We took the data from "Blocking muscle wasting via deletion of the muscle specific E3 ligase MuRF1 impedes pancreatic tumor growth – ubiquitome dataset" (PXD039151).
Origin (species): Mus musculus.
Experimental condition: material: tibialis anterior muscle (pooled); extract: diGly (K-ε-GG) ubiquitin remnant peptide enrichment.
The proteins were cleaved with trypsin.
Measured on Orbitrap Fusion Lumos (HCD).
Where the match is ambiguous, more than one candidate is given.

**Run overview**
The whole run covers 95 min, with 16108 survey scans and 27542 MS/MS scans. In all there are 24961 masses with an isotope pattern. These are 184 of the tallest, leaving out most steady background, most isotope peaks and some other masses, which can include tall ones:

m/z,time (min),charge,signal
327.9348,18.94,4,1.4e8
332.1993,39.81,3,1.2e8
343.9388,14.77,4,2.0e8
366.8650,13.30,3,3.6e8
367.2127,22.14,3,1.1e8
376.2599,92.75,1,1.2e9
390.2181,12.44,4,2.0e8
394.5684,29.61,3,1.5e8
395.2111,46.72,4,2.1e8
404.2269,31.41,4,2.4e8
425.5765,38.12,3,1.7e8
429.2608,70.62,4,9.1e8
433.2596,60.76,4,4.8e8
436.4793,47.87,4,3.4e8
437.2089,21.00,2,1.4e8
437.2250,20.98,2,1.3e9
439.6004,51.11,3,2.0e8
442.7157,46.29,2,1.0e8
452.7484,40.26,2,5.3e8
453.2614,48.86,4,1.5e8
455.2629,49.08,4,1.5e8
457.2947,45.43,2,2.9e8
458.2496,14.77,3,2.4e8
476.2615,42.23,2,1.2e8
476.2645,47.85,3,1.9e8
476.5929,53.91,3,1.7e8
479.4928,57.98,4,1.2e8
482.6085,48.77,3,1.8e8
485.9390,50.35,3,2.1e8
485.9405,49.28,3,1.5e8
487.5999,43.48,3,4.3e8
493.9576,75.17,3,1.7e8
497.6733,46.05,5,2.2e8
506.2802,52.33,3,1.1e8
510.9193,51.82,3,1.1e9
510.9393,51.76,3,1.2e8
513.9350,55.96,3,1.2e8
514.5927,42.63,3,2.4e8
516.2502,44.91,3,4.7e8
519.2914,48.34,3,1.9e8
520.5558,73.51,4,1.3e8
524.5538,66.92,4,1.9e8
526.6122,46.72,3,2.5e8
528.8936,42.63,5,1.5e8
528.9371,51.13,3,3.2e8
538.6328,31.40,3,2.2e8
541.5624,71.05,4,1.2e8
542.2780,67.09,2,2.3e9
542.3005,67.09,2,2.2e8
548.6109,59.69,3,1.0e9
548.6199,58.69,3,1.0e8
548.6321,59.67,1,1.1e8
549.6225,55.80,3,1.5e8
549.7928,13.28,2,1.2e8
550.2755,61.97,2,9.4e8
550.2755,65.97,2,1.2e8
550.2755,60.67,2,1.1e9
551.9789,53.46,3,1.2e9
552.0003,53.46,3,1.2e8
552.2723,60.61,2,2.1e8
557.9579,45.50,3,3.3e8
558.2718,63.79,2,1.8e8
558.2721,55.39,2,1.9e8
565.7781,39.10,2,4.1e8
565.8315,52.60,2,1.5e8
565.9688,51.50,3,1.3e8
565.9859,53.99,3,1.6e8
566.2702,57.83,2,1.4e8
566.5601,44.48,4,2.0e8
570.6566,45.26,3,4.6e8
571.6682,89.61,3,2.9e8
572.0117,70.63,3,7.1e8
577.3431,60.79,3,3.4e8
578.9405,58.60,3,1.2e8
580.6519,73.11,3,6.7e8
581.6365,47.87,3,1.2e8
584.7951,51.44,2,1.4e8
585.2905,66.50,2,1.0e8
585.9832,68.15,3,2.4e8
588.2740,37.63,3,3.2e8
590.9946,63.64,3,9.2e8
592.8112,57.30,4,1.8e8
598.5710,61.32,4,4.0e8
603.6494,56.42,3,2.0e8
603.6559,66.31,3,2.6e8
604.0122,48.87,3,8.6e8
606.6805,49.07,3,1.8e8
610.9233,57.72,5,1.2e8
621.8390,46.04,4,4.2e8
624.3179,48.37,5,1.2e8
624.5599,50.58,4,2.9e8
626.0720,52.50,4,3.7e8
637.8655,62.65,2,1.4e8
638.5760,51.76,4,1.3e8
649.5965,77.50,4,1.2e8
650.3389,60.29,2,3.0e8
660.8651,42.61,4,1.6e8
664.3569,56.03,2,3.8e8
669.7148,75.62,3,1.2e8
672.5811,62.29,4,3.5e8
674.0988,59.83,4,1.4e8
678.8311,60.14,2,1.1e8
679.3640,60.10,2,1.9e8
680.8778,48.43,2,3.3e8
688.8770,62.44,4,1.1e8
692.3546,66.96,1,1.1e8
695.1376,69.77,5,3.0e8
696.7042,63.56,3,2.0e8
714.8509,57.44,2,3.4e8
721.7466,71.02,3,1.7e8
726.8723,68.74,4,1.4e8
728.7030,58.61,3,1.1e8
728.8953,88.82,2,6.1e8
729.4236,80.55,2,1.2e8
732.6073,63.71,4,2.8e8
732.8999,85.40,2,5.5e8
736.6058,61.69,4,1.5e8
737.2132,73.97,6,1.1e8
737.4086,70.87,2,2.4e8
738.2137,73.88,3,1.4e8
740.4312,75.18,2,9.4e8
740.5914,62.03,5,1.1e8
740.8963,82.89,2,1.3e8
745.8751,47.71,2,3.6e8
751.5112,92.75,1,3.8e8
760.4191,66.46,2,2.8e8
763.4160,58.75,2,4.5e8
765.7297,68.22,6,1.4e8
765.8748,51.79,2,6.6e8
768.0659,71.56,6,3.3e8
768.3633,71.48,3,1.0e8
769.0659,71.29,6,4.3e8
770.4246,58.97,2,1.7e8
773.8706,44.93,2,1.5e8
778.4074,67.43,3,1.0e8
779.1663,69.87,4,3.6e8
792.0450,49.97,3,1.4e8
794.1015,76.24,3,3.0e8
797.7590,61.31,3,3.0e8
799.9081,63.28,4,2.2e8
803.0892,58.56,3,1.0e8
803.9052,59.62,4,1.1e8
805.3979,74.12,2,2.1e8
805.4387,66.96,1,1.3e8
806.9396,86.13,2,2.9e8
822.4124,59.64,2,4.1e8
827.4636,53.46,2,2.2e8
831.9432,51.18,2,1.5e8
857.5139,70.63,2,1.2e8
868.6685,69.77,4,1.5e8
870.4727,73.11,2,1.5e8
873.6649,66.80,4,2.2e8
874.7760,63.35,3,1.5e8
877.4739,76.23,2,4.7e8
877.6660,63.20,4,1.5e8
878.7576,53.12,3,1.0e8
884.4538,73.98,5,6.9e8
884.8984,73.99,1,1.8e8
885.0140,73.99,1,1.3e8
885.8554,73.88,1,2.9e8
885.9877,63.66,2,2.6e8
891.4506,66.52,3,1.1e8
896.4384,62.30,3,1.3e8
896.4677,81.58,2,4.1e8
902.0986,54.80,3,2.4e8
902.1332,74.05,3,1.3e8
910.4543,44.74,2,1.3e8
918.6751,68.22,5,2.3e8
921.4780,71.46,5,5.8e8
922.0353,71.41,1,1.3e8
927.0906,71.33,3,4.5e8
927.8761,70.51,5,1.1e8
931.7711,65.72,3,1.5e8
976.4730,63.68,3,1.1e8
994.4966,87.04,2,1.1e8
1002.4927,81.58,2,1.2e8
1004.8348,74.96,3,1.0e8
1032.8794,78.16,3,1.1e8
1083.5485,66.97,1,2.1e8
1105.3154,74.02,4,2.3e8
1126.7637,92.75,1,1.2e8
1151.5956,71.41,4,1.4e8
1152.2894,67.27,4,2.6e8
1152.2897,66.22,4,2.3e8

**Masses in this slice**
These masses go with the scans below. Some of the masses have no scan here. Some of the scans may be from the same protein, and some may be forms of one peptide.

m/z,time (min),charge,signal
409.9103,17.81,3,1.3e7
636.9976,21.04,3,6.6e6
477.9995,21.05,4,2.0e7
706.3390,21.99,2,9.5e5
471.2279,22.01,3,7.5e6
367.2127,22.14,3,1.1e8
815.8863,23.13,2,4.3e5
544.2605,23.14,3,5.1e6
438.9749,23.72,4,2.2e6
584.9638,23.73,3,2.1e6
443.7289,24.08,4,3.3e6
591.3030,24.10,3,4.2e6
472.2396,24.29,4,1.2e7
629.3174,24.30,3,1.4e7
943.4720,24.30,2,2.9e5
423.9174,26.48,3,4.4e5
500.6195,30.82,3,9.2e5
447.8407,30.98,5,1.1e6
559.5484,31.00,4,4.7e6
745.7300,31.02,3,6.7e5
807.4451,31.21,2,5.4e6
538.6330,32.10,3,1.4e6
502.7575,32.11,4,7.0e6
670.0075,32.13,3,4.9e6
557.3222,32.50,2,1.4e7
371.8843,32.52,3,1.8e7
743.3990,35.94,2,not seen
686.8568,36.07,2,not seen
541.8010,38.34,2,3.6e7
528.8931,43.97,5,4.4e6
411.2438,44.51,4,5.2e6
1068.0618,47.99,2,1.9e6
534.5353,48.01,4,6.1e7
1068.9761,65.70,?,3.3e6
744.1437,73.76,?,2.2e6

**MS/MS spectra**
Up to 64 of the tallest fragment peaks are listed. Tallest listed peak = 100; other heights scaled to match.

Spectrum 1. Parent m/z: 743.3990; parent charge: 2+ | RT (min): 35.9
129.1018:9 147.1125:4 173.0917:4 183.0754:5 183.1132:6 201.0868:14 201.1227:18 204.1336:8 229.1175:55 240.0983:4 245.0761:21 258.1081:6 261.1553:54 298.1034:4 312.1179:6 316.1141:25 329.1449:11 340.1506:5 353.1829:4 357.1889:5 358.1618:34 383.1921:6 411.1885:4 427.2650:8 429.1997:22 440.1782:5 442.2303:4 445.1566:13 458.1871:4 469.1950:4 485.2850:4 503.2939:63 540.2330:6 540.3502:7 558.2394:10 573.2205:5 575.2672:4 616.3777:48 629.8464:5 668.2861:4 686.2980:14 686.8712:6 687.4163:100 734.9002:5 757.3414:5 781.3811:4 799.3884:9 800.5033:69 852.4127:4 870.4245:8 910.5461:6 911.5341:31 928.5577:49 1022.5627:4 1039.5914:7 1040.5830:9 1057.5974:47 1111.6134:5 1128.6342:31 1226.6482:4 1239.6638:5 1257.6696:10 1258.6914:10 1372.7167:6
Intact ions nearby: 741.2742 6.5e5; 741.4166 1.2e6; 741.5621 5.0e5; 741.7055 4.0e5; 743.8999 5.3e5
Best match: LDEAEQLALK[GG]GGK (prob. 0.50) / LDEAEQIALK[GG]GGK (prob. 0.50)
The sequence fits with Ile and with Leu.
From: Myosin-4 (Myh4, Q5SX39) (or a close relative)
Matched peaks (first sequence): y6 = 687.4163; y7 = 800.5033; y4 = 503.2939; b2 = 229.1175; y3 = 261.1553; y8 = 928.5577; y5 = 616.3777; y9 = 1057.5974; b3 = 358.1618; y8-NH3 = 911.5341; y10 = 1128.6342; int DEA = 316.1141; b4 = 429.1997; int DE = 245.0761; a2 = 201.1227; int EA = 201.0868; b6 = 686.2980; int DEAE = 445.1566; int AEQ = 329.1449; b5 = 558.2394; y11 = 1257.6696; b7 = 799.3884; y9-NH3 = 1040.5830; y1-H2O = 129.1018; b8 = 870.4245; int ALK[GG] = 427.2650; y2 = 204.1336; y9-H2O = 1039.5914; int LALK[GG] = 540.3502; y12 = 1372.7167; int EQ = 258.1081; b5-H2O = 540.2330; b3-H2O = 340.1506; int EA-H2O = 183.0754; y11-H2O = 1239.6638; int K[GG]GG = 357.1889; y10-NH3 = 1111.6134; int EQ-H2O = 240.0983; int AEQL = 442.2303; b8-H2O = 852.4127; y4-H2O = 485.2850; int EA-CO = 173.0917; int DEA-H2O = 298.1034; y1 = 147.1125; b7-H2O = 781.3811; b6-H2O = 668.2861; b4-H2O = 411.1885; int EAEQ = 458.1871

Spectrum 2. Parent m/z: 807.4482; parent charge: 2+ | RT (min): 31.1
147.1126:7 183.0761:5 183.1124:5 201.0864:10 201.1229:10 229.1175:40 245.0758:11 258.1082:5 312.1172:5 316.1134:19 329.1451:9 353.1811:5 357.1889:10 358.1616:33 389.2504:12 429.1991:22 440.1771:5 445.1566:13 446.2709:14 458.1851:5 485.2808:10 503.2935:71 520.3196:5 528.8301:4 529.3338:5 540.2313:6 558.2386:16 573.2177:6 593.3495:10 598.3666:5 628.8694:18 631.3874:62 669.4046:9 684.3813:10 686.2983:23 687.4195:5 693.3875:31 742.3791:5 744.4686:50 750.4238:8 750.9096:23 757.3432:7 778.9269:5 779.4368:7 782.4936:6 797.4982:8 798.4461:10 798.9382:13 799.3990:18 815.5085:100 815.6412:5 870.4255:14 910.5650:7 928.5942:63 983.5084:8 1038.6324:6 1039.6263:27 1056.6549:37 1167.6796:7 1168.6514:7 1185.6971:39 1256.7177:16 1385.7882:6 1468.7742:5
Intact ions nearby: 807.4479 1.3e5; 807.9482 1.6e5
Best match: LDEAEQLALKGGK[GG]K (prob. 0.50) / LDEAEQIALKGGK[GG]K (prob. 0.50)
The sequence fits with Ile and with Leu.
From: Myosin-4 (Myh4, Q5SX39) (or a close relative)
Matched peaks (first sequence): y7 = 815.5085; y4 = 503.2935; y8 = 928.5942; y5 = 631.3874; y6 = 744.4686; b2 = 229.1175; y10 = 1185.6971; y9 = 1056.6549; b3 = 358.1616; y12^2 = 693.3875; y9-NH3 = 1039.6263; y13^2 = 750.9096; b6 = 686.2983; b4 = 429.1991; int DEA = 316.1134; y11^2 = 628.8694; b5 = 558.2386; y11 = 1256.7177; b8 = 870.4255; y3 = 446.2709; prec-NH3^2 = 798.9382; int DEAE = 445.1566; y2 = 389.2504; int DE = 245.0758; int GGK[GG] = 357.1889; y4-H2O = 485.2808; a2 = 201.1229; y10^2 = 593.3495; prec-H2O^2 = 798.4461; y12-H2O^2 = 684.3813; int EA = 201.0864; int AEQ = 329.1451; b9 = 983.5084; y10-NH3 = 1168.6514; y10-H2O = 1167.6796; y1 = 147.1126; y12 = 1385.7882; b5-H2O = 540.2313; y9^2 13C = 529.3338; y13-NH3^2 = 742.3791; y9-NH3^2 = 520.3196; int EQ = 258.1082; int EAEQ = 458.1851; int EA-H2O = 183.0761; y9^2 = 528.8301

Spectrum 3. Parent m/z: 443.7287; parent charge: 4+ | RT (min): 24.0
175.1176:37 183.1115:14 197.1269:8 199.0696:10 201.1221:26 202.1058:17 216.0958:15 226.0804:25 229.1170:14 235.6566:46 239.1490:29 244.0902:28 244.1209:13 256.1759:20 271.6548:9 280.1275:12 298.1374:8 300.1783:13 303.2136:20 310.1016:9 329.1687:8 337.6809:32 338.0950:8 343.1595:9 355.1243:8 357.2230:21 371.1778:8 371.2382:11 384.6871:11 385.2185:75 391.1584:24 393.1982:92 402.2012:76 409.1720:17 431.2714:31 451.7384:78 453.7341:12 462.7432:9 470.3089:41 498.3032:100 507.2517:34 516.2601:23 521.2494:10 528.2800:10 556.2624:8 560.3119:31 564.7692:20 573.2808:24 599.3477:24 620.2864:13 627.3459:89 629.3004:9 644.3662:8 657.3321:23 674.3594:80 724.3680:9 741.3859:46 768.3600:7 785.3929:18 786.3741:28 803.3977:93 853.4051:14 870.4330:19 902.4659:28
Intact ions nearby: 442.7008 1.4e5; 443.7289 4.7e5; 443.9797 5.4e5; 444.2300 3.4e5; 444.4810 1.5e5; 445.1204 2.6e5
Best match: VRELENEVENEQKR (prob. 0.99)
From: Myosin-4 (Myh4, Q5SX39)
Matched peaks: b4 = 498.3032; y6 = 803.3977; y6-H2O^2 = 393.1982; b5 = 627.3459; y5 = 674.3594; y7^2 = 451.7384; y6^2 = 402.2012; b3 = 385.2185; b6 = 741.3859; a4 = 470.3089; y1 = 175.1176; y8-H2O^2 = 507.2517; y5^2 = 337.6809; y3 = 431.2714; y4 = 560.3119; b2-NH3 = 239.1490; y6-NH3 = 786.3741; y7 = 902.4659; int EN = 244.0902; int EV-CO = 201.1221; int EN-H2O = 226.0804; y9^2 = 573.2808; a5 = 599.3477; y5-NH3 = 657.3321; y8^2 = 516.2601; a3 = 357.2230; y2 = 303.2136; b2 = 256.1759; y9-NH3^2 = 564.7692; b7 = 870.4330; y6-H2O = 785.3929; int EN-CO = 216.0958; b7-NH3 = 853.4051; int EV = 229.1170; int RELE = 528.2800; int NEV = 343.1595; y4-H2O^2 = 271.6548; b6-NH3 = 724.3680; y5-NH3^2 = 329.1687

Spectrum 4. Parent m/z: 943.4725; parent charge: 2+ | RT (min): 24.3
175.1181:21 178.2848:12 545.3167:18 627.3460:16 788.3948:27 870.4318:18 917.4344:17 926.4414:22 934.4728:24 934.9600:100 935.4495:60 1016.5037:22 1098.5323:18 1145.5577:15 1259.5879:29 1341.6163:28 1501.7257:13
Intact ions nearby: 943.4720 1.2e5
Compared with scan 3, this peptide measures about 114.04 Da heavier. The peaks in common include scan 3's b5, b7 and y1. Moved by the same mass: that scan's y3 to 545.3167, y5 to 788.3948, y6 to 917.4344, y7 to 1016.5037.
Best match: VRELENEVENEQK[GG]R (prob. 0.99)
From: Myosin-4 (Myh4, Q5SX39)
Matched peaks: prec-NH3^2 = 934.9600; y9 = 1259.5879; b11 = 1341.6163; y5 = 788.3948; prec-H2O^2 = 934.4728; y7 = 1016.5037; y1 = 175.1181; b9 = 1098.5323; y3 = 545.3167; b7 = 870.4318; y6 = 917.4344; b5 = 627.3460; y8 = 1145.5577; y11 = 1501.7257

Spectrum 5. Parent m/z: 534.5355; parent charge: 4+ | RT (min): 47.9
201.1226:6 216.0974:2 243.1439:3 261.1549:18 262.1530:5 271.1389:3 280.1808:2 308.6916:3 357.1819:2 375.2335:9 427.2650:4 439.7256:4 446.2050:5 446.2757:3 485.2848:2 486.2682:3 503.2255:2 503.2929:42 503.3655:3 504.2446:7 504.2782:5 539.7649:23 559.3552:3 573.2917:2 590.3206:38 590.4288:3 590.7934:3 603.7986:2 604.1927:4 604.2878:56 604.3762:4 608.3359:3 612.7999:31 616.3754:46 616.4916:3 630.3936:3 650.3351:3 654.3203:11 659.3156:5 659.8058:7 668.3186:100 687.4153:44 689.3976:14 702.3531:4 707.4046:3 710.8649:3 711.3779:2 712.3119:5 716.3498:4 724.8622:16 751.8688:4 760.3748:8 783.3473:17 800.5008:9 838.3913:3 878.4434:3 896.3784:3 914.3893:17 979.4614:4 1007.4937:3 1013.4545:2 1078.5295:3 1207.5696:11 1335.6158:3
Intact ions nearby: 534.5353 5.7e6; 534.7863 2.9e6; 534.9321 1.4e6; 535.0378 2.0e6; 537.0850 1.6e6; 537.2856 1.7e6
Best match: DLQHRLDEAEQLALK[GG]GGK (prob. 0.50) / DLQHRLDEAEQIALK[GG]GGK (prob. 0.50)
The sequence fits with Ile and with Leu.
From: Myosin-4 (Myh4, Q5SX39) (or a close relative)
Matched peaks (first sequence): b11^2 = 668.3186; b10^2 = 604.2878; y5 = 616.3754; y6 = 687.4153; y4 = 503.2929; b9^2 = 539.7649; y3 = 261.1549; b12^2 = 724.8622; b10 = 1207.5696; y7 = 800.5008; b13^2 = 760.3748; b11-NH3^2 = 659.8058; b8^2 = 504.2446; a2 = 201.1226; b11-H2O^2 = 659.3156; b7^2 = 439.7256; b13-NH3^2 = 751.8688; b12-NH3^2 = 716.3498; int ALK[GG] = 427.2650; b7 = 878.4434; b9 = 1078.5295; b8 = 1007.4937; y5^2 = 308.6916; b11 = 1335.6158; y4-NH3 = 486.2682; b5 = 650.3351; y3-H2O = 243.1439; b3 = 357.1819; y4-H2O = 485.2848

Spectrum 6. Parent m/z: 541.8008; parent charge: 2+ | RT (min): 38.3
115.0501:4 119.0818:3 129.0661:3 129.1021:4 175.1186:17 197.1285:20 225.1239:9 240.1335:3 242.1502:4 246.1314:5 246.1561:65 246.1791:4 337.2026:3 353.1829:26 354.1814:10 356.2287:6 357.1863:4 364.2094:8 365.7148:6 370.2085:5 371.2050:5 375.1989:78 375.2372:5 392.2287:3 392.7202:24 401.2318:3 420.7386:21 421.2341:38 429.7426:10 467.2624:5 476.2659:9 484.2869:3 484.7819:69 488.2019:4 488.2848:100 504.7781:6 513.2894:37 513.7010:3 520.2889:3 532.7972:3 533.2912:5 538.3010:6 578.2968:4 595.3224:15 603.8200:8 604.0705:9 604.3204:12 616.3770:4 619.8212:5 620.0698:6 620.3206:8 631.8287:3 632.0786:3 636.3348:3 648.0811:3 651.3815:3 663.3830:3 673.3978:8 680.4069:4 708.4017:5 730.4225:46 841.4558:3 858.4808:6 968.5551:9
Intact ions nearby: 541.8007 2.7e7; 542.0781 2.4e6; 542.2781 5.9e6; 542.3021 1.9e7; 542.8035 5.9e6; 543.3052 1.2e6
Best match: [Gln->pyro-Glu]-QIQK[GG]LEAR (prob. 0.50) / [Gln->pyro-Glu]-QLQK[GG]LEAR (prob. 0.50)
The sequence fits with Ile and with Leu.
From: Myosin-4 (Myh4, Q5SX39) (or a close relative)
Matched peaks (first sequence): y4 = 488.2848; y3 = 375.1989; y2 = 246.1561; y5 = 730.4225; y6-NH3^2 = 421.2341; b3 = 353.1829; y6-H2O^2 = 420.7386; a2 = 197.1285; y1 = 175.1186; b4 = 595.3224; y6^2 = 429.7426; b2 = 225.1239; y6 = 858.4808; y5^2 = 365.7148; int K[GG]L = 356.2287; prec-NH3^2 = 533.2912; b5 = 708.4017; int QK[GG] = 371.2050; y3-H2O = 357.1863; int IQ = 242.1502; a5 = 680.4069; b4-NH3 = 578.2968; prec-H2O^2 = 532.7972; y6-NH3 = 841.4558; int IQK[GG] = 484.2869

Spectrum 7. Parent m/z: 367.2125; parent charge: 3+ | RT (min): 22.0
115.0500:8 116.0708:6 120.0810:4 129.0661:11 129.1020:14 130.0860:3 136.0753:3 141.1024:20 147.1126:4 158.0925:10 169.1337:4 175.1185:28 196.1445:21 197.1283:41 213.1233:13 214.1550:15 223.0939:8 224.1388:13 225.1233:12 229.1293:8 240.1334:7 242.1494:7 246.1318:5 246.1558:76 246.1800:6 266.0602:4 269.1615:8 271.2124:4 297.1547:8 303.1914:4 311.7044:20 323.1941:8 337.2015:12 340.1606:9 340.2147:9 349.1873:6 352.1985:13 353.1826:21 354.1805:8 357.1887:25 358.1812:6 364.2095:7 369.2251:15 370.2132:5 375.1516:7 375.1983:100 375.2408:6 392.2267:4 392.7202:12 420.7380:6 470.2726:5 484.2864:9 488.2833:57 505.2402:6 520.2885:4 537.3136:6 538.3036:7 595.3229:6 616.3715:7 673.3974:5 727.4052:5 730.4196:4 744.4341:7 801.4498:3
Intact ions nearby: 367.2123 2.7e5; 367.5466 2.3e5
Best match: QIQK[GG]LEAR (prob. 0.50) / QLQK[GG]LEAR (prob. 0.50)
The sequence fits with Ile and with Leu.
From: Myosin-4 (Myh4, Q5SX39) (or a close relative)
Matched peaks (first sequence): y3 = 375.1983; y2 = 246.1558; y4 = 488.2833; y1 = 175.1185; y3-H2O = 357.1887; b3-NH3 = 353.1826; a2 = 214.1550; b2-H2O = 224.1388; b3-H2O = 352.1985; b2-NH3 = 225.1233; y1-NH3 = 158.0925; int IQK[GG] = 484.2864; y2-NH3 = 229.1293; b2 = 242.1494; b4-NH3 = 595.3229; y6-H2O^2 = 420.7380; y4-H2O = 470.2726; y5 = 730.4196

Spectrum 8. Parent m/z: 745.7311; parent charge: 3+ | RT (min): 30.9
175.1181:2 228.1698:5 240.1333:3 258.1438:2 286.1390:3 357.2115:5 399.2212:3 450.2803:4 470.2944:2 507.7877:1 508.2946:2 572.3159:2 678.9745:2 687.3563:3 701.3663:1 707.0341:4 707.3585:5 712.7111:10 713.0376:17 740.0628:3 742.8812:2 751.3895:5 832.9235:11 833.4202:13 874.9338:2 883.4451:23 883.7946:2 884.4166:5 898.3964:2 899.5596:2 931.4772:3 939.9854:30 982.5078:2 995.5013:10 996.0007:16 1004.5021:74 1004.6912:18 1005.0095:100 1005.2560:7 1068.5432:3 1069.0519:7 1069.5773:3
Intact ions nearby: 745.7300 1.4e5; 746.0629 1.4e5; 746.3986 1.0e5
Best match: VKELTYQTEEDRK[GG]NVLR (prob. 0.99)
From: Myosin-4 (Myh4, Q5SX39) (or a close relative)
Matched peaks: y15^2 13C = 1005.0095; y15^2 = 1004.5021; y14^2 = 939.9854; y13^2 = 883.4451; y15-NH3^2 = 996.0007; y12^2 13C = 833.4202; y12^2 = 832.9235; y15-H2O^2 = 995.5013; y16^2 13C = 1069.0519; b2 = 228.1698; b3 = 357.2115; y11^2 = 751.3895; y6^2 = 450.2803; y16^2 = 1068.5432; prec-NH3^3 = 740.0628; y10^2 = 687.3563; y14-NH3^2 = 931.4772; int KE-H2O = 240.1333; y1 = 175.1181; y6 = 899.5596; y13-NH3^2 = 874.9338; b4 = 470.2944; y8^2 = 572.3159; int KE = 258.1438; y11-NH3^2 = 742.8812; y7^2 = 507.7877

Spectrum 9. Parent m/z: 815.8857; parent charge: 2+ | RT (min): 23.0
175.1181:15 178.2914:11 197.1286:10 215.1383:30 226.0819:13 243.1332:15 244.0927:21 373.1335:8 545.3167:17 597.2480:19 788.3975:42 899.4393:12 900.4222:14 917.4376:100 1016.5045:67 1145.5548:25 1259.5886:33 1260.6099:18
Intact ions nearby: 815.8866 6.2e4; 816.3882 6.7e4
Against scan 4, the neutral mass is about 255.17 Da lighter. Recurring here: scan 4's y1, y3, y5, y6, y7, y8 and y9.
Best match: ELENEVENEQK[GG]R (prob. 0.99)
From: Myosin-4 (Myh4, Q5SX39)
Matched peaks: y6 = 917.4376; y7 = 1016.5045; y5 = 788.3975; y9 = 1259.5886; a2 = 215.1383; y8 = 1145.5548; int EN = 244.0927; b5-H2O = 597.2480; y3 = 545.3167; y1 = 175.1181; b2 = 243.1332; y6-NH3 = 900.4222; int EN-H2O = 226.0819; y6-H2O = 899.4393; int ENE = 373.1335

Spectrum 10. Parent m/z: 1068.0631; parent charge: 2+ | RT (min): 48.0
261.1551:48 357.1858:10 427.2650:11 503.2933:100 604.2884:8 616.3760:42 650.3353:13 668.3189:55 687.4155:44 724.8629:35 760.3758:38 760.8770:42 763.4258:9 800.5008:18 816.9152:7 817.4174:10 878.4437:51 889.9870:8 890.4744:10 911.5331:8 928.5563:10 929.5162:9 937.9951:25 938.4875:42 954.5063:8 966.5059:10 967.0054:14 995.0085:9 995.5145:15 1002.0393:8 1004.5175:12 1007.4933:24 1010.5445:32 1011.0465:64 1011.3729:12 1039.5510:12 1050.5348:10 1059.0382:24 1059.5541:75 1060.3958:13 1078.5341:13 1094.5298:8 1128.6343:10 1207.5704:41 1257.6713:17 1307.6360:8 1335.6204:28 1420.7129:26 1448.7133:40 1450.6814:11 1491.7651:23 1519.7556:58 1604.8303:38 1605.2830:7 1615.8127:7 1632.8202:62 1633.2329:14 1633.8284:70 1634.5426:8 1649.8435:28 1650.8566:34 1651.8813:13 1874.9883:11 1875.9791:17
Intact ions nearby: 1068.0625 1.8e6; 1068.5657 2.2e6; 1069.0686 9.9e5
Best match: DLQHRLDEAEQLALK[GG]GGK (prob. 0.50) / DLQHRLDEAEQIALK[GG]GGK (prob. 0.50)
The sequence fits with Ile and with Leu.
From: Myosin-4 (Myh4, Q5SX39) (or a close relative)
Matched peaks (first sequence): y4 = 503.2933; prec-NH3^2 = 1059.5541; b14 13C = 1633.8284; y17^2 13C = 1011.0465; b14 = 1632.8202; b13 = 1519.7556; b11^2 = 668.3189; b7 = 878.4437; y3 = 261.1551; y6 = 687.4155; y5 = 616.3760; b13^2 13C = 760.8770; b10 = 1207.5704; b12 = 1448.7133; b13^2 = 760.3758; a14 = 1604.8303; b12^2 = 724.8629; y17^2 = 1010.5445; b11 = 1335.6204; a12 = 1420.7129; b15^2 = 937.9951; b8 = 1007.4933; prec-H2O^2 = 1059.0382; y7 = 800.5008; b15 13C = 1875.9791; y11 = 1257.6713; b17^2 13C = 995.5145; b16^2 13C = 967.0054; b5 = 650.3353; b9 = 1078.5341; b15 = 1874.9883; int ALK[GG] = 427.2650; y8 = 928.5563; a9 = 1050.5348; b14^2 13C = 817.4174; int K[GG]GG = 357.1858; y10 = 1128.6343; b16^2 = 966.5059; b17^2 = 995.0085; b6 = 763.4258; y15^2 = 889.9870; y17-NH3^2 = 1002.0393; y8-NH3 = 911.5331; a11 = 1307.6360; b10^2 = 604.2884; b14^2 = 816.9152; b14-NH3 = 1615.8127

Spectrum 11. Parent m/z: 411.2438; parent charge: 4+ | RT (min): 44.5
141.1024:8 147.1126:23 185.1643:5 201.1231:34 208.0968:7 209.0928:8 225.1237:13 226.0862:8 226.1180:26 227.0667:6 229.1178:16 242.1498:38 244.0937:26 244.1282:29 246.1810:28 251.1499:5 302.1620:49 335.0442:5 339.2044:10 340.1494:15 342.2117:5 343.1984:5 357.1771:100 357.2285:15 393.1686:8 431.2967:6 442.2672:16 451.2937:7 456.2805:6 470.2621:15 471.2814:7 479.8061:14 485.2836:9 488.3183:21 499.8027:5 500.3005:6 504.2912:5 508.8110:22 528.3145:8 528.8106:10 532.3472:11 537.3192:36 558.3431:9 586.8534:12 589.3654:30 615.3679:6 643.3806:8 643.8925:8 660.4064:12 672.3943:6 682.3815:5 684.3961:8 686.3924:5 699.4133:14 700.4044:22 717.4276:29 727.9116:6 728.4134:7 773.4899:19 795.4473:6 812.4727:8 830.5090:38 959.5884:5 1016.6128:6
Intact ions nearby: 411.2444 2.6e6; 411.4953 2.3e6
Best match: LQDLVDKLQTK[GG]VK (prob. 0.98)
From: Myosin-4 (Myh4, Q5SX39)
Matched peaks: b3 = 357.1771; b2 = 242.1498; y6 = 830.5090; y8^2 = 537.3192; int DL-CO = 201.1231; y4 = 589.3654; int DK = 244.1282; y5 = 717.4276; y2 = 246.1810; int QD = 244.0937; y1 = 147.1126; y5-NH3 = 700.4044; y3 = 488.3183; int DL = 229.1178; a4 = 442.2672; b3-NH3 = 340.1494; b4 = 470.2621; y5-H2O = 699.4133; y7^2 = 479.8061; b2-NH3 = 225.1237; y9^2 = 586.8534; y8-NH3^2 = 528.8106; y8-H2O^2 = 528.3145; int LVDK = 456.2805; int VDK = 343.1984; int K[GG]V = 342.2117

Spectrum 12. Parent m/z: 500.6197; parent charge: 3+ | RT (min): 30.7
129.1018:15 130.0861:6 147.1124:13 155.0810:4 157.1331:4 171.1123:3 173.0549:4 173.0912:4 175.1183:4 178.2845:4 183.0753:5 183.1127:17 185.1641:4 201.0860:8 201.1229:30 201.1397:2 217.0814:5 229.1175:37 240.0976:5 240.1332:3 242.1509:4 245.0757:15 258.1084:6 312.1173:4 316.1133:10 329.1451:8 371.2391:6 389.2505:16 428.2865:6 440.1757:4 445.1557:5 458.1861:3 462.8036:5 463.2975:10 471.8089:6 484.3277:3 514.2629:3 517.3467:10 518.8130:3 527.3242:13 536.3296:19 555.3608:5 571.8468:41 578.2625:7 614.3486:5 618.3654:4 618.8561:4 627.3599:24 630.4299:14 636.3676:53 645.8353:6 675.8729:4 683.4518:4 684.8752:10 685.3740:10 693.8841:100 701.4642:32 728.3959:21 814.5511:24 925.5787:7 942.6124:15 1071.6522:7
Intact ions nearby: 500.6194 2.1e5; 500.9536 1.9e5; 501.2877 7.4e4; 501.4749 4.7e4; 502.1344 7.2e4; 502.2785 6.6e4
Best match: LDEAEQLALKGGKK (prob. 0.50) / LDEAEQIALKGGKK (prob. 0.50)
The sequence fits with Ile and with Leu.
From: Myosin-4 (Myh4, Q5SX39) (or a close relative)
Matched peaks (first sequence): y13^2 = 693.8841; y12^2 = 636.3676; y11^2 = 571.8468; b2 = 229.1175; y7 = 701.4642; a2 = 201.1229; y8 = 814.5511; y12-H2O^2 = 627.3599; y10^2 = 536.3296; y4 = 389.2505; y1-H2O = 129.1018; int DE = 245.0757; y9 = 942.6124; y6 = 630.4299; y10-H2O^2 = 527.3242; y1 = 147.1124; y13-NH3^2 = 685.3740; y9-NH3^2 = 463.2975; y13-H2O^2 = 684.8752; y5 = 517.3467; int DEA = 316.1133; int AEQ = 329.1451; int EA = 201.0860; y10 = 1071.6522; y9-NH3 = 925.5787; y9^2 = 471.8089; int EQ = 258.1084; y1-NH3 = 130.0861; y4-H2O = 371.2391; int DE-CO = 217.0814; int DEAE = 445.1557; int EA-H2O = 183.0753; int EQ-H2O = 240.0976; int EA-CO = 173.0912; int QL = 242.1509; int EAEQ = 458.1861

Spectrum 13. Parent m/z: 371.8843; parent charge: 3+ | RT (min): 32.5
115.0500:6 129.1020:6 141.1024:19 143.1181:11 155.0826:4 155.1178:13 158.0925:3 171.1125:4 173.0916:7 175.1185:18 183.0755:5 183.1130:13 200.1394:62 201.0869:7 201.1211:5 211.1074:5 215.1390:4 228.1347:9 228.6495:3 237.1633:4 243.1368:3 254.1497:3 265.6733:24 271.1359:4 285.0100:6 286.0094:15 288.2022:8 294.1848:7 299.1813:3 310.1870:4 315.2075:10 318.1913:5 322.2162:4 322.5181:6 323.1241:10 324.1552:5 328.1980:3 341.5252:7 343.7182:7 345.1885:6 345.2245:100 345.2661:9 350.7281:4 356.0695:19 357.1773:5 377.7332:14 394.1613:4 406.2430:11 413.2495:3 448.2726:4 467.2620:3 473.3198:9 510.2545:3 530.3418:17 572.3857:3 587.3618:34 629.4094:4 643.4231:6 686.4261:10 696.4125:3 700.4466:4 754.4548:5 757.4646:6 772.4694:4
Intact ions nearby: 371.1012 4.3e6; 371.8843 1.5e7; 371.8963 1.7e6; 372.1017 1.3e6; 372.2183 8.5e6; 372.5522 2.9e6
Best match: NIEAVK[GG]GLR (prob. 0.99)
From: Myosin-4 (Myh4, Q5SX39)
Matched peaks: y3 = 345.2245; a2 = 200.1394; y4 = 587.3618; y1 = 175.1185; int AV-CO = 143.1181; y5 = 686.4261; b2 = 228.1347; y2 = 288.2022; int EA = 201.0869; y4^2 = 294.1848; y5^2 = 343.7182; int EA-CO = 173.0916; y6 = 757.4646; int EA-H2O = 183.0755; b3 = 357.1773; b2-NH3 = 211.1074; int AV = 171.1125; y1-NH3 = 158.0925; int AVK[GG] = 413.2495; b5-NH3 = 510.2545; y3-NH3 = 328.1980

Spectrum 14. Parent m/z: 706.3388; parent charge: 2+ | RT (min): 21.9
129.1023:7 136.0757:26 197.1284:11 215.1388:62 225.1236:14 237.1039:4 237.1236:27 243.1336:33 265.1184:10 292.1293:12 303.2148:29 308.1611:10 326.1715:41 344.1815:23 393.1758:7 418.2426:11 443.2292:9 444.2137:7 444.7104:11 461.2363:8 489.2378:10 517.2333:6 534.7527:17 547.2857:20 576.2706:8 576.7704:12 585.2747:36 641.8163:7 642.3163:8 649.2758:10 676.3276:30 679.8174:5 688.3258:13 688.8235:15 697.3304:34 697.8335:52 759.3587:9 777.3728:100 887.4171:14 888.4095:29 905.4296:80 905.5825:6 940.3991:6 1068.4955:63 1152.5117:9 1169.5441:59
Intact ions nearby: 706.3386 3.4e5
Best match: ELTYQTEEDRK (prob. 0.99)
From: Myosin-4 (Myh4, Q5SX39) (or a close relative)
Matched peaks: y6 = 777.3728; y7 = 905.4296; y8 = 1068.4955; a2 = 215.1388; y9 = 1169.5441; prec-H2O^2 13C = 697.8335; b3-H2O = 326.1715; y9^2 = 585.2747; prec-H2O^2 = 697.3304; b2 = 243.1336; y5 = 676.3276; y2 = 303.2148; y7-NH3 = 888.4095; int TY-CO = 237.1236; Imm-Y = 136.0757; b3 = 344.1815; y4 = 547.2857; y8^2 = 534.7527; y7-H2O = 887.4171; b2-H2O = 225.1236; int YQ = 292.1293; y3 = 418.2426; y7-NH3^2 = 444.7104; b4-H2O = 489.2378; int TY = 265.1184; y9-NH3 = 1152.5117; y6-H2O = 759.3587; y9-H2O^2 = 576.2706; y10^2 13C = 642.3163; y10^2 = 641.8163; y7-H2O^2 = 444.2137; int TYQ = 393.1758; y1-H2O = 129.1023

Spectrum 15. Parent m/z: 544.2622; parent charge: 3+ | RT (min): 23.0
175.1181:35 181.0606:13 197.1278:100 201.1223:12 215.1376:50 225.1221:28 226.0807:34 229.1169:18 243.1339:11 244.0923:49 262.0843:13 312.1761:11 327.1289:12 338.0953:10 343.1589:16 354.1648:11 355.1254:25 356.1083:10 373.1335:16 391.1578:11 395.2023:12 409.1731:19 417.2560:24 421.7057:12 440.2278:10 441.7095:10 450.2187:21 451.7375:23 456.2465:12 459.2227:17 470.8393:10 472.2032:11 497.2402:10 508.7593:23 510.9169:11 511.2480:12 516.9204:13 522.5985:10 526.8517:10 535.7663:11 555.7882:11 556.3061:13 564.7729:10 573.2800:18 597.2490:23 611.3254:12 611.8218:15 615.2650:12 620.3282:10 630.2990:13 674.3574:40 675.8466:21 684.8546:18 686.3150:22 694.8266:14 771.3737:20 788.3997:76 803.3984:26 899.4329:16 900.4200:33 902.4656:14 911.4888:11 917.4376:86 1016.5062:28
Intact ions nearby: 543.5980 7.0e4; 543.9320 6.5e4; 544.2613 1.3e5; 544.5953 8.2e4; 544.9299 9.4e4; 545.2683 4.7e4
Same neutral mass as scan 9, in a different charge state and at about the same time. Recurring here: scan 9's b2, y1, y5, y6 and y7.
Best match: ELENEVENEQK[GG]R (prob. 0.99)
From: Myosin-4 (Myh4, Q5SX39)
Matched peaks: y6 = 917.4376; y5 = 788.3997; a2 = 215.1376; int EN = 244.0923; y4 = 674.3574; y1 = 175.1181; int EN-H2O = 226.0807; y6-NH3 = 900.4200; y7 = 1016.5062; b2-H2O = 225.1221; int ENE-H2O = 355.1254; y2 = 417.2560; y7^2 = 508.7593; b5-H2O = 597.2490; y10-NH3^2 = 686.3150; y6-H2O^2 = 450.2187; y5-NH3 = 771.3737; y8^2 = 573.2800; int EV = 229.1169; y6^2 = 459.2227; int NEV = 343.1589; y6-H2O = 899.4329; int ENE = 373.1335; y10^2 = 694.8266; y9^2 = 630.2990; int EV-CO = 201.1223; b5 = 615.2650; int ENEV = 472.2032; b3-H2O = 354.1648; b2 = 243.1339; y8-NH3^2 = 564.7729

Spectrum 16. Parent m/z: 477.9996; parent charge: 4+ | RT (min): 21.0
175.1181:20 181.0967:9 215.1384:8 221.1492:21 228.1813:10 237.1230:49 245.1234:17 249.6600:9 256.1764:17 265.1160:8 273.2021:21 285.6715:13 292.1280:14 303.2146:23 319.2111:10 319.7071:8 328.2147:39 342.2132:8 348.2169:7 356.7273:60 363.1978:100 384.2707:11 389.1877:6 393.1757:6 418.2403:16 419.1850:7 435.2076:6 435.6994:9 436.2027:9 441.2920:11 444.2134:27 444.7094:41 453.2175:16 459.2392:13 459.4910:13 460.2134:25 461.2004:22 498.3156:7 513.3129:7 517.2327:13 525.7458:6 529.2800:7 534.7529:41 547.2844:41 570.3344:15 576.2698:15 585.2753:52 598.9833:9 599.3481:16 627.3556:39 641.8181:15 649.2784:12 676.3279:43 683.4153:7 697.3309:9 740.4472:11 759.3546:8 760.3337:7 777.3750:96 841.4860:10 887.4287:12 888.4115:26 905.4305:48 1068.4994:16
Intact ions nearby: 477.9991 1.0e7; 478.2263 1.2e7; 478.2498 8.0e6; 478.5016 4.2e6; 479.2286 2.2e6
Against scan 14, this peptide measures about 497.31 Da heavier. Recurring here: scan 14's y4, y5, y6, y7, y8, y8^2, y9^2 and y10^2. Moved by the same mass: scan 14's b2 to 740.4472 (b5 here), b3 to 841.4860 (b6 here).
Best match: RVK[GG]ELTYQTEEDRK (prob. 0.99)
From: Myosin-4 (Myh4, Q5SX39) (or a close relative)
Matched peaks: y6 = 777.3750; y9^2 = 585.2753; int TY-CO = 237.1230; y7 = 905.4305; y5 = 676.3279; y7-NH3^2 = 444.7094; y8^2 = 534.7529; y4 = 547.2844; b4 = 627.3556; y7-H2O^2 = 444.2134; y7-NH3 = 888.4115; y2 = 303.2146; b2 = 256.1764; y7^2 = 453.2175; y3 = 418.2403; y8 = 1068.4994; y10^2 = 641.8181; y9-H2O^2 = 576.2698; int YQ = 292.1280; y7-H2O = 887.4287; b5 = 740.4472; a2 = 228.1813; b6 = 841.4860; y11-H2O^2 = 697.3309; b3^2 = 249.6600; int VK[GG] = 342.2132; int TY = 265.1160; y6-H2O = 759.3546; int LT = 215.1384; b3 = 498.3156; y4-H2O = 529.2800; y6^2 = 389.1877; int TYQ = 393.1757; y8-H2O^2 = 525.7458

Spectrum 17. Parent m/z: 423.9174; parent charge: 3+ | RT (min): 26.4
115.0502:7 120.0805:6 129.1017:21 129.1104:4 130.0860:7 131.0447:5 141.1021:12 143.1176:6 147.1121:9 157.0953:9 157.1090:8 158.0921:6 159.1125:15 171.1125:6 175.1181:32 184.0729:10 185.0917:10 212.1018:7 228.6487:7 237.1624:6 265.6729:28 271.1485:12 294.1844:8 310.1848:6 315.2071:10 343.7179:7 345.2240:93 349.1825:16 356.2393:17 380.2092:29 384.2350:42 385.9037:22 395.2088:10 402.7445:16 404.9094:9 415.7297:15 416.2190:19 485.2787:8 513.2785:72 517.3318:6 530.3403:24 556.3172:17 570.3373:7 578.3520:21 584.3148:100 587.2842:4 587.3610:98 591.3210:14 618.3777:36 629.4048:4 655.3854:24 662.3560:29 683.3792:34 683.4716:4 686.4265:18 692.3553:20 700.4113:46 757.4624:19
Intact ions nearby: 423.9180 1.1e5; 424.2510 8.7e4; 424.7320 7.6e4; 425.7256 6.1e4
Relative to scan 13, the neutral mass is about 156.10 Da heavier. The peaks in common include that scan's y1, y3, y4, y4^2, y5, y5^2 and y6. Moved by the same mass: scan 13's b2 to 384.2350 (b3 here), b3 to 513.2785 (b4 here).
Best match: RNIEAVK[GG]GLR (prob. 0.99)
From: Myosin-4 (Myh4, Q5SX39)
Matched peaks: b5 = 584.3148; y4 = 587.3610; y3 = 345.2240; b4 = 513.2785; b3 = 384.2350; b6 = 683.3792; y1 = 175.1181; a6 = 655.3854; y6 = 757.4624; y5 = 686.4265; a5 = 556.3172; a3 = 356.2393; b2 = 271.1485; a4 = 485.2787; y4^2 = 294.1844; y1-H2O = 157.1090; y5^2 = 343.7179; y4-NH3 = 570.3373; y1-NH3 = 158.0921; int AV = 171.1125; int AV-CO = 143.1176

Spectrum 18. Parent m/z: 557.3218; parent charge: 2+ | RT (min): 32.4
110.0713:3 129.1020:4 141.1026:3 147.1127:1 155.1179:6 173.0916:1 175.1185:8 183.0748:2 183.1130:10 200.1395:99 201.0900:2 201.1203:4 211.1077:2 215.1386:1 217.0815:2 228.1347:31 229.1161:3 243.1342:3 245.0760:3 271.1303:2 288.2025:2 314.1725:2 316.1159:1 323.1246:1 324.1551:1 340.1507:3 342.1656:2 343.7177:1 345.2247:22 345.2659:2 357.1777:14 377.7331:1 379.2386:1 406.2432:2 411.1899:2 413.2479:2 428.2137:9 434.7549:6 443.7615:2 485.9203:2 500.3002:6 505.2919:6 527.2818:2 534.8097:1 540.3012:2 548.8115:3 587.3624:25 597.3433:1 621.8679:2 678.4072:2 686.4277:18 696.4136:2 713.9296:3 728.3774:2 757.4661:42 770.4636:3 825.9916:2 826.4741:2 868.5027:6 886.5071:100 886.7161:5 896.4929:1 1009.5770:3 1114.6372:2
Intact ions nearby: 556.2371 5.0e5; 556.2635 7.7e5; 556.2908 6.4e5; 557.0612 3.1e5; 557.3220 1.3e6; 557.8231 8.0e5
Same neutral mass as scan 13, at another charge and at about the same time. Recurring here: scan 13's b3, y1, y2, y3, y4, y5, y5^2 and y6.
Best match: NIEAVK[GG]GLR (prob. 0.99)
From: Myosin-4 (Myh4, Q5SX39)
Matched peaks: y7 = 886.5071; a2 = 200.1395; y6 = 757.4661; b2 = 228.1347; y4 = 587.3624; y3 = 345.2247; y5 = 686.4277; b3 = 357.1777; b4 = 428.2137; y1 = 175.1185; y8^2 = 500.3002; y7-H2O^2 = 434.7549; y7-H2O = 868.5027; int IE = 243.1342; prec-NH3^2 = 548.8115; b3-NH3 = 340.1507; y2 = 288.2025; int AVK[GG] = 413.2479; y7^2 = 443.7615; b4-NH3 = 411.1899; b2-NH3 = 211.1077; b5 = 527.2818; int IEA = 314.1725; y5^2 = 343.7177; y6^2 = 379.2386; int IE-CO = 215.1386

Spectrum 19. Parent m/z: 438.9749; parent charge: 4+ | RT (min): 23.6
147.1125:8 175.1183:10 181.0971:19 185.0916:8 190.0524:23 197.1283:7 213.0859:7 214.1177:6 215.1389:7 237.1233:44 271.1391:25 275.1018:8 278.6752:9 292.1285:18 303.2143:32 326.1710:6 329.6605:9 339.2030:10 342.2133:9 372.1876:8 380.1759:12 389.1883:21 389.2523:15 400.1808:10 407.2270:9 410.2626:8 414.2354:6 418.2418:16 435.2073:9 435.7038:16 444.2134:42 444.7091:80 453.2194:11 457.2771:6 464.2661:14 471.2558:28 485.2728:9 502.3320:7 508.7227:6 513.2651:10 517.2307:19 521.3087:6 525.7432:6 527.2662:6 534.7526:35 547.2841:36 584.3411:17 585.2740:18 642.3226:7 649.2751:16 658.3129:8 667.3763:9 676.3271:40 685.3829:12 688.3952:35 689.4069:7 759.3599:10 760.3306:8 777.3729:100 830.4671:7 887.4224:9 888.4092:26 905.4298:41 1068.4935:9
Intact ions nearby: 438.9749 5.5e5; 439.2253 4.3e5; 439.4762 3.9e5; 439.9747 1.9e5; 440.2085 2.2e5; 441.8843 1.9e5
Relative to scan 16, the neutral mass is about 156.10 Da lighter. Recurring here: scan 16's y5, y6, y6^2, y7, y7^2, y8, y8^2 and y9^2. Shifted by that mass: that scan's b3 to 342.2133 (b2 here), b4 to 471.2558 (b3 here), b5 to 584.3411 (b4 here), b6 to 685.3829 (b5 here).
Best match: VK[GG]ELTYQTEEDRK (prob. 0.99)
From: Myosin-4 (Myh4, Q5SX39) (or a close relative)
Matched peaks: y6 = 777.3729; y7-NH3^2 = 444.7091; y7-H2O^2 = 444.2134; y7 = 905.4298; y5 = 676.3271; y4 = 547.2841; y8^2 = 534.7526; y2 = 303.2143; b3 = 471.2558; y7-NH3 = 888.4092; y6^2 = 389.1883; y9^2 = 585.2740; int YQ = 292.1285; b4 = 584.3411; y3 = 418.2418; b5 = 685.3829; y7^2 = 453.2194; y6-H2O = 759.3599; y8 = 1068.4935; y7-H2O = 887.4224; y5-H2O^2 = 329.6605; b2 = 342.2133; b5-H2O = 667.3763; int K[GG]EL = 485.2728; int K[GG]E = 372.1876; y1 = 147.1125; y5-H2O = 658.3129; int LT-H2O = 197.1283; int LT = 215.1389; y8-H2O^2 = 525.7432

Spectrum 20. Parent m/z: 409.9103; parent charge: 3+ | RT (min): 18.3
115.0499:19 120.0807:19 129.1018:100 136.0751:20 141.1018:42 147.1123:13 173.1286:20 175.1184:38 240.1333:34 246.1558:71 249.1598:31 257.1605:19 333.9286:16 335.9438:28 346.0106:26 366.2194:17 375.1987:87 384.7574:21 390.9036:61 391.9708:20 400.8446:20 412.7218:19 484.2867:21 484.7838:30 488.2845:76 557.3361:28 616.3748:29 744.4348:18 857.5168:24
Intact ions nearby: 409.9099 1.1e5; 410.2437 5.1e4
Best match: K[GG]QIQKLEAR (prob. 0.35) / K[GG]QLQKLEAR (prob. 0.35) / KQIQK[GG]LEAR (prob. 0.30)
From: Myosin-4 (Myh4, Q5SX39) (or a close relative)
Matched peaks (first sequence): y3 = 375.1987; y4 = 488.2845; y2 = 246.1558; y1 = 175.1184; y8-NH3^2 = 484.7838; y5 = 616.3748; y7 = 857.5168; b3 = 484.2867; int QK = 257.1605; y6 = 744.4348

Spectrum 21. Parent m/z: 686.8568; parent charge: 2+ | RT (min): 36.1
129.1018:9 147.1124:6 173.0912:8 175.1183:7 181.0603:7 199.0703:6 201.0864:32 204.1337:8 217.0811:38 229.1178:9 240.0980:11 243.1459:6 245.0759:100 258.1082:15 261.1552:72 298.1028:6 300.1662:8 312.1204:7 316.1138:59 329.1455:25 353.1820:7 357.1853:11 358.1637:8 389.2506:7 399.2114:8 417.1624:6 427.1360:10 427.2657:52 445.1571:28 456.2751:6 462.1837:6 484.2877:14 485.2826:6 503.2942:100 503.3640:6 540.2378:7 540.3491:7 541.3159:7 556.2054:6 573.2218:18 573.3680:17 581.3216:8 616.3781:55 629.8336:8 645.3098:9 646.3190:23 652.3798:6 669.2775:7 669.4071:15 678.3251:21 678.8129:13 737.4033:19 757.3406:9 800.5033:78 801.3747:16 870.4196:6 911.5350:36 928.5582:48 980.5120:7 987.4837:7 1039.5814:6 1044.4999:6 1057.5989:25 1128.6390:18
Best match: DEAEQLALK[GG]GGK (prob. 0.50) / DEAEQIALK[GG]GGK (prob. 0.50)
The sequence fits with Ile and with Leu.
From: Myosin-4 (Myh4, Q5SX39) (or a close relative)
Matched peaks (first sequence): b2 = 245.0759; y4 = 503.2942; y7 = 800.5033; y3 = 261.1552; b3 = 316.1138; y5 = 616.3781; int ALK[GG] = 427.2657; y8 = 928.5582; a2 = 217.0811; y8-NH3 = 911.5350; int EA = 201.0864; b4 = 445.1571; int AEQ = 329.1455; y9 = 1057.5989; b5 = 573.2218; y10 = 1128.6390; int EQ = 258.1082; int ALK[GG]G = 484.2877; int EQ-H2O = 240.0980; int K[GG]GG = 357.1853; b7 = 757.3406; y1-H2O = 129.1018; int EA-CO = 173.0912; int K[GG]G = 300.1662; y2 = 204.1337; int LALK[GG] = 540.3491; b6-NH3 = 669.2775; y1 = 147.1124; y4-H2O = 485.2826; a4 = 417.1624; y8-NH3^2 = 456.2751; b3-H2O = 298.1028; y9-H2O = 1039.5814; b8 = 870.4196; y3-H2O = 243.1459

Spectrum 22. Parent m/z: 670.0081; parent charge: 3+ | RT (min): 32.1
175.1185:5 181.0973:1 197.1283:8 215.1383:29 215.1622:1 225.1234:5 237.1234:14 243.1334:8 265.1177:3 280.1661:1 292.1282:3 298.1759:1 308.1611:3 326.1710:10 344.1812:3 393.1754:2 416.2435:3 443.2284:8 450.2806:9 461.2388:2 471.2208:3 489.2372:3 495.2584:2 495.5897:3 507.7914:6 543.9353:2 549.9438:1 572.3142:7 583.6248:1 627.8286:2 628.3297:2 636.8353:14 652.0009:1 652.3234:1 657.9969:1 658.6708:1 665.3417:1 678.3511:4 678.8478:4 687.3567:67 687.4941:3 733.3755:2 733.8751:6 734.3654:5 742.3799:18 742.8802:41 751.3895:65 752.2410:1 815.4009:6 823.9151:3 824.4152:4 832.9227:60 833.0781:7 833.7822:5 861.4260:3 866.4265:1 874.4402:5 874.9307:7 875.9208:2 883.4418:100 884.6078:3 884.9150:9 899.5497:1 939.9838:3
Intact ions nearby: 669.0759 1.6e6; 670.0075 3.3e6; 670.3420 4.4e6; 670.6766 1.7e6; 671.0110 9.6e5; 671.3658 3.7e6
Against scan 8, this peptide measures about 227.17 Da lighter. The peaks in common include scan 8's y6^2, y7^2, y8^2, y10^2, y11^2, y12^2, y13^2 and y14^2.
Best match: ELTYQTEEDRK[GG]NVLR (prob. 0.99)
From: Myosin-4 (Myh4, Q5SX39) (or a close relative)
Matched peaks: y13^2 = 883.4418; y10^2 = 687.3567; y11^2 = 751.3895; y12^2 = 832.9227; y11-NH3^2 = 742.8802; a2 = 215.1383; y11-H2O^2 = 742.3799; int TY-CO = 237.1234; y9^2 = 636.8353; b3-H2O = 326.1710; y6^2 = 450.2806; b2 = 243.1334; y13-NH3^2 = 874.9307; y8^2 = 572.3142; y7^2 = 507.7914; y13-H2O^2 = 874.4402; b2-H2O = 225.1234; y1 = 175.1185; y12-H2O^2 13C = 824.4152; y10-NH3^2 = 678.8478; y10-H2O^2 = 678.3511; int YQ = 292.1282; b3 = 344.1812; y12-H2O^2 = 823.9151; b4-H2O = 489.2372; int TY = 265.1177; y14^2 = 939.9838; int TYQ = 393.1754; y9-H2O^2 13C = 628.3297; y9-H2O^2 = 627.8286; y6 = 899.5497

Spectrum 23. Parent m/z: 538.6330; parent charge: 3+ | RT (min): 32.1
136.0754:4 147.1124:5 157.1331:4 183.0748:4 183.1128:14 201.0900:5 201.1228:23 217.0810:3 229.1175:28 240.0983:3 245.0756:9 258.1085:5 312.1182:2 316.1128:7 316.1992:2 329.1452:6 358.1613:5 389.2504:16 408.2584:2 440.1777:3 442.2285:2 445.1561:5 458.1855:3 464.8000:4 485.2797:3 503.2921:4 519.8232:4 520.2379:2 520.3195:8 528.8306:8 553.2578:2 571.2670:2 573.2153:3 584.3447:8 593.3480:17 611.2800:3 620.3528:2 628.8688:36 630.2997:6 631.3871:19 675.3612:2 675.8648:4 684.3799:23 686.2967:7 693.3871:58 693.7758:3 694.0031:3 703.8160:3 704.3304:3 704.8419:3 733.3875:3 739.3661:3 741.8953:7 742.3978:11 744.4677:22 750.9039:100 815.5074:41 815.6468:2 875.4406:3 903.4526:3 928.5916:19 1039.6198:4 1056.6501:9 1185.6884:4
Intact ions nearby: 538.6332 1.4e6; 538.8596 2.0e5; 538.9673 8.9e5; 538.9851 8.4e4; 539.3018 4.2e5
Best match: LDEAEQLALKGGK[GG]K (prob. 0.80) / LDEAEQLALK[GG]GGKK (prob. 0.05) / LDEAEQIALK[GG]GGKK (prob. 0.05)
From: Myosin-4 (Myh4, Q5SX39) (or a close relative)
Matched peaks (first sequence): y13^2 = 750.9039; y12^2 = 693.3871; y7 = 815.5074; y11^2 = 628.8688; b2 = 229.1175; a2 = 201.1228; y12-H2O^2 = 684.3799; y6 = 744.4677; y5 = 631.3871; y8 = 928.5916; y10^2 = 593.3480; y2 = 389.2504; y13-H2O^2 13C = 742.3978; int DE = 245.0756; y9 = 1056.6501; y10-H2O^2 = 584.3447; y9^2 = 528.8306; y9-NH3^2 = 520.3195; y13-H2O^2 = 741.8953; int DEA = 316.1128; b6 = 686.2967; int AEQ = 329.1452; y1 = 147.1124; int DEAE = 445.1561; b3 = 358.1613; int EQ = 258.1085; y10 = 1185.6884; y4 = 503.2921; y9-NH3 = 1039.6198; y8^2 = 464.8000; int DE-CO = 217.0810; int EAEQ = 458.1855; y4-H2O = 485.2797; int EQ-H2O = 240.0983; y5^2 = 316.1992; y7^2 = 408.2584; y11-NH3^2 = 620.3528; int AEQL = 442.2285

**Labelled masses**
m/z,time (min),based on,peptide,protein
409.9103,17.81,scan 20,K[GG]QIQKLEAR (site uncertain),Myh4 (or a close relative)
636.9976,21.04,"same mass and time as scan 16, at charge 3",RVK[GG]ELTYQTEEDRK,Myh4 (or a close relative)
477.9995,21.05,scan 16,RVK[GG]ELTYQTEEDRK,Myh4 (or a close relative)
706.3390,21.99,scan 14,ELTYQTEEDRK,Myh4 (or a close relative)
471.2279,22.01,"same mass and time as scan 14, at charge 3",ELTYQTEEDRK,Myh4 (or a close relative)
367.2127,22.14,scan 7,QIQK[GG]LEAR (I or L uncertain),Myh4 (or a close relative)
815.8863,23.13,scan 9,ELENEVENEQK[GG]R,Myh4
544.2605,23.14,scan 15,ELENEVENEQK[GG]R,Myh4
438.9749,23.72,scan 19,VK[GG]ELTYQTEEDRK,Myh4 (or a close relative)
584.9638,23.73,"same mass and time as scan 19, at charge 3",VK[GG]ELTYQTEEDRK,Myh4 (or a close relative)
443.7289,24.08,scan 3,VRELENEVENEQKR,Myh4
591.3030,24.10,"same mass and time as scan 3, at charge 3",VRELENEVENEQKR,Myh4
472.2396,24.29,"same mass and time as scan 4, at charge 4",VRELENEVENEQK[GG]R,Myh4
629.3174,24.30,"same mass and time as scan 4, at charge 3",VRELENEVENEQK[GG]R,Myh4
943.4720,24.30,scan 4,VRELENEVENEQK[GG]R,Myh4
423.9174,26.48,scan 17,RNIEAVK[GG]GLR,Myh4
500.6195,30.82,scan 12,LDEAEQLALKGGKK (I or L uncertain),Myh4 (or a close relative)
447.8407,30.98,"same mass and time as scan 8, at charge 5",VKELTYQTEEDRK[GG]NVLR,Myh4 (or a close relative)
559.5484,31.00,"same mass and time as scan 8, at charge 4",VKELTYQTEEDRK[GG]NVLR,Myh4 (or a close relative)
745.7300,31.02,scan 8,VKELTYQTEEDRK[GG]NVLR,Myh4 (or a close relative)
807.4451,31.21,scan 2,LDEAEQLALKGGK[GG]K (I or L uncertain),Myh4 (or a close relative)
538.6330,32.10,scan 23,LDEAEQLALKGGK[GG]K (site uncertain),Myh4 (or a close relative)
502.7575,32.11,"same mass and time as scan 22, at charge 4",ELTYQTEEDRK[GG]NVLR,Myh4 (or a close relative)
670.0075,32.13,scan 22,ELTYQTEEDRK[GG]NVLR,Myh4 (or a close relative)
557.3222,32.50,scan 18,NIEAVK[GG]GLR,Myh4
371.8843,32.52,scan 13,NIEAVK[GG]GLR,Myh4
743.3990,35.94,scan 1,LDEAEQLALK[GG]GGK (I or L uncertain),Myh4 (or a close relative)
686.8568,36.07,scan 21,DEAEQLALK[GG]GGK (I or L uncertain),Myh4 (or a close relative)
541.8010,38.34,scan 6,[Gln->pyro-Glu]-QIQK[GG]LEAR (I or L uncertain),Myh4 (or a close relative)
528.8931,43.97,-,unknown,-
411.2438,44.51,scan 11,LQDLVDKLQTK[GG]VK,Myh4
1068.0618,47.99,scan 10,DLQHRLDEAEQLALK[GG]GGK (I or L uncertain),Myh4 (or a close relative)
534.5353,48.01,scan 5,DLQHRLDEAEQLALK[GG]GGK (I or L uncertain),Myh4 (or a close relative)
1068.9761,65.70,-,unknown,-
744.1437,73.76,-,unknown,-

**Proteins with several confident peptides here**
- Scans 1, 2, 3, 4, 5, 6, 7, 8, 9, 10, 11, 12, 13, 14, 15, 16, 17, 18, 19, 20, 21, 22 and 23: 16 peptides of Myosin-4 (Myh4, Q5SX39). These scans cover residues 1796-1845 and 1850-1880 of its 1939 residues. 11 of the peptides could also come from a close relative.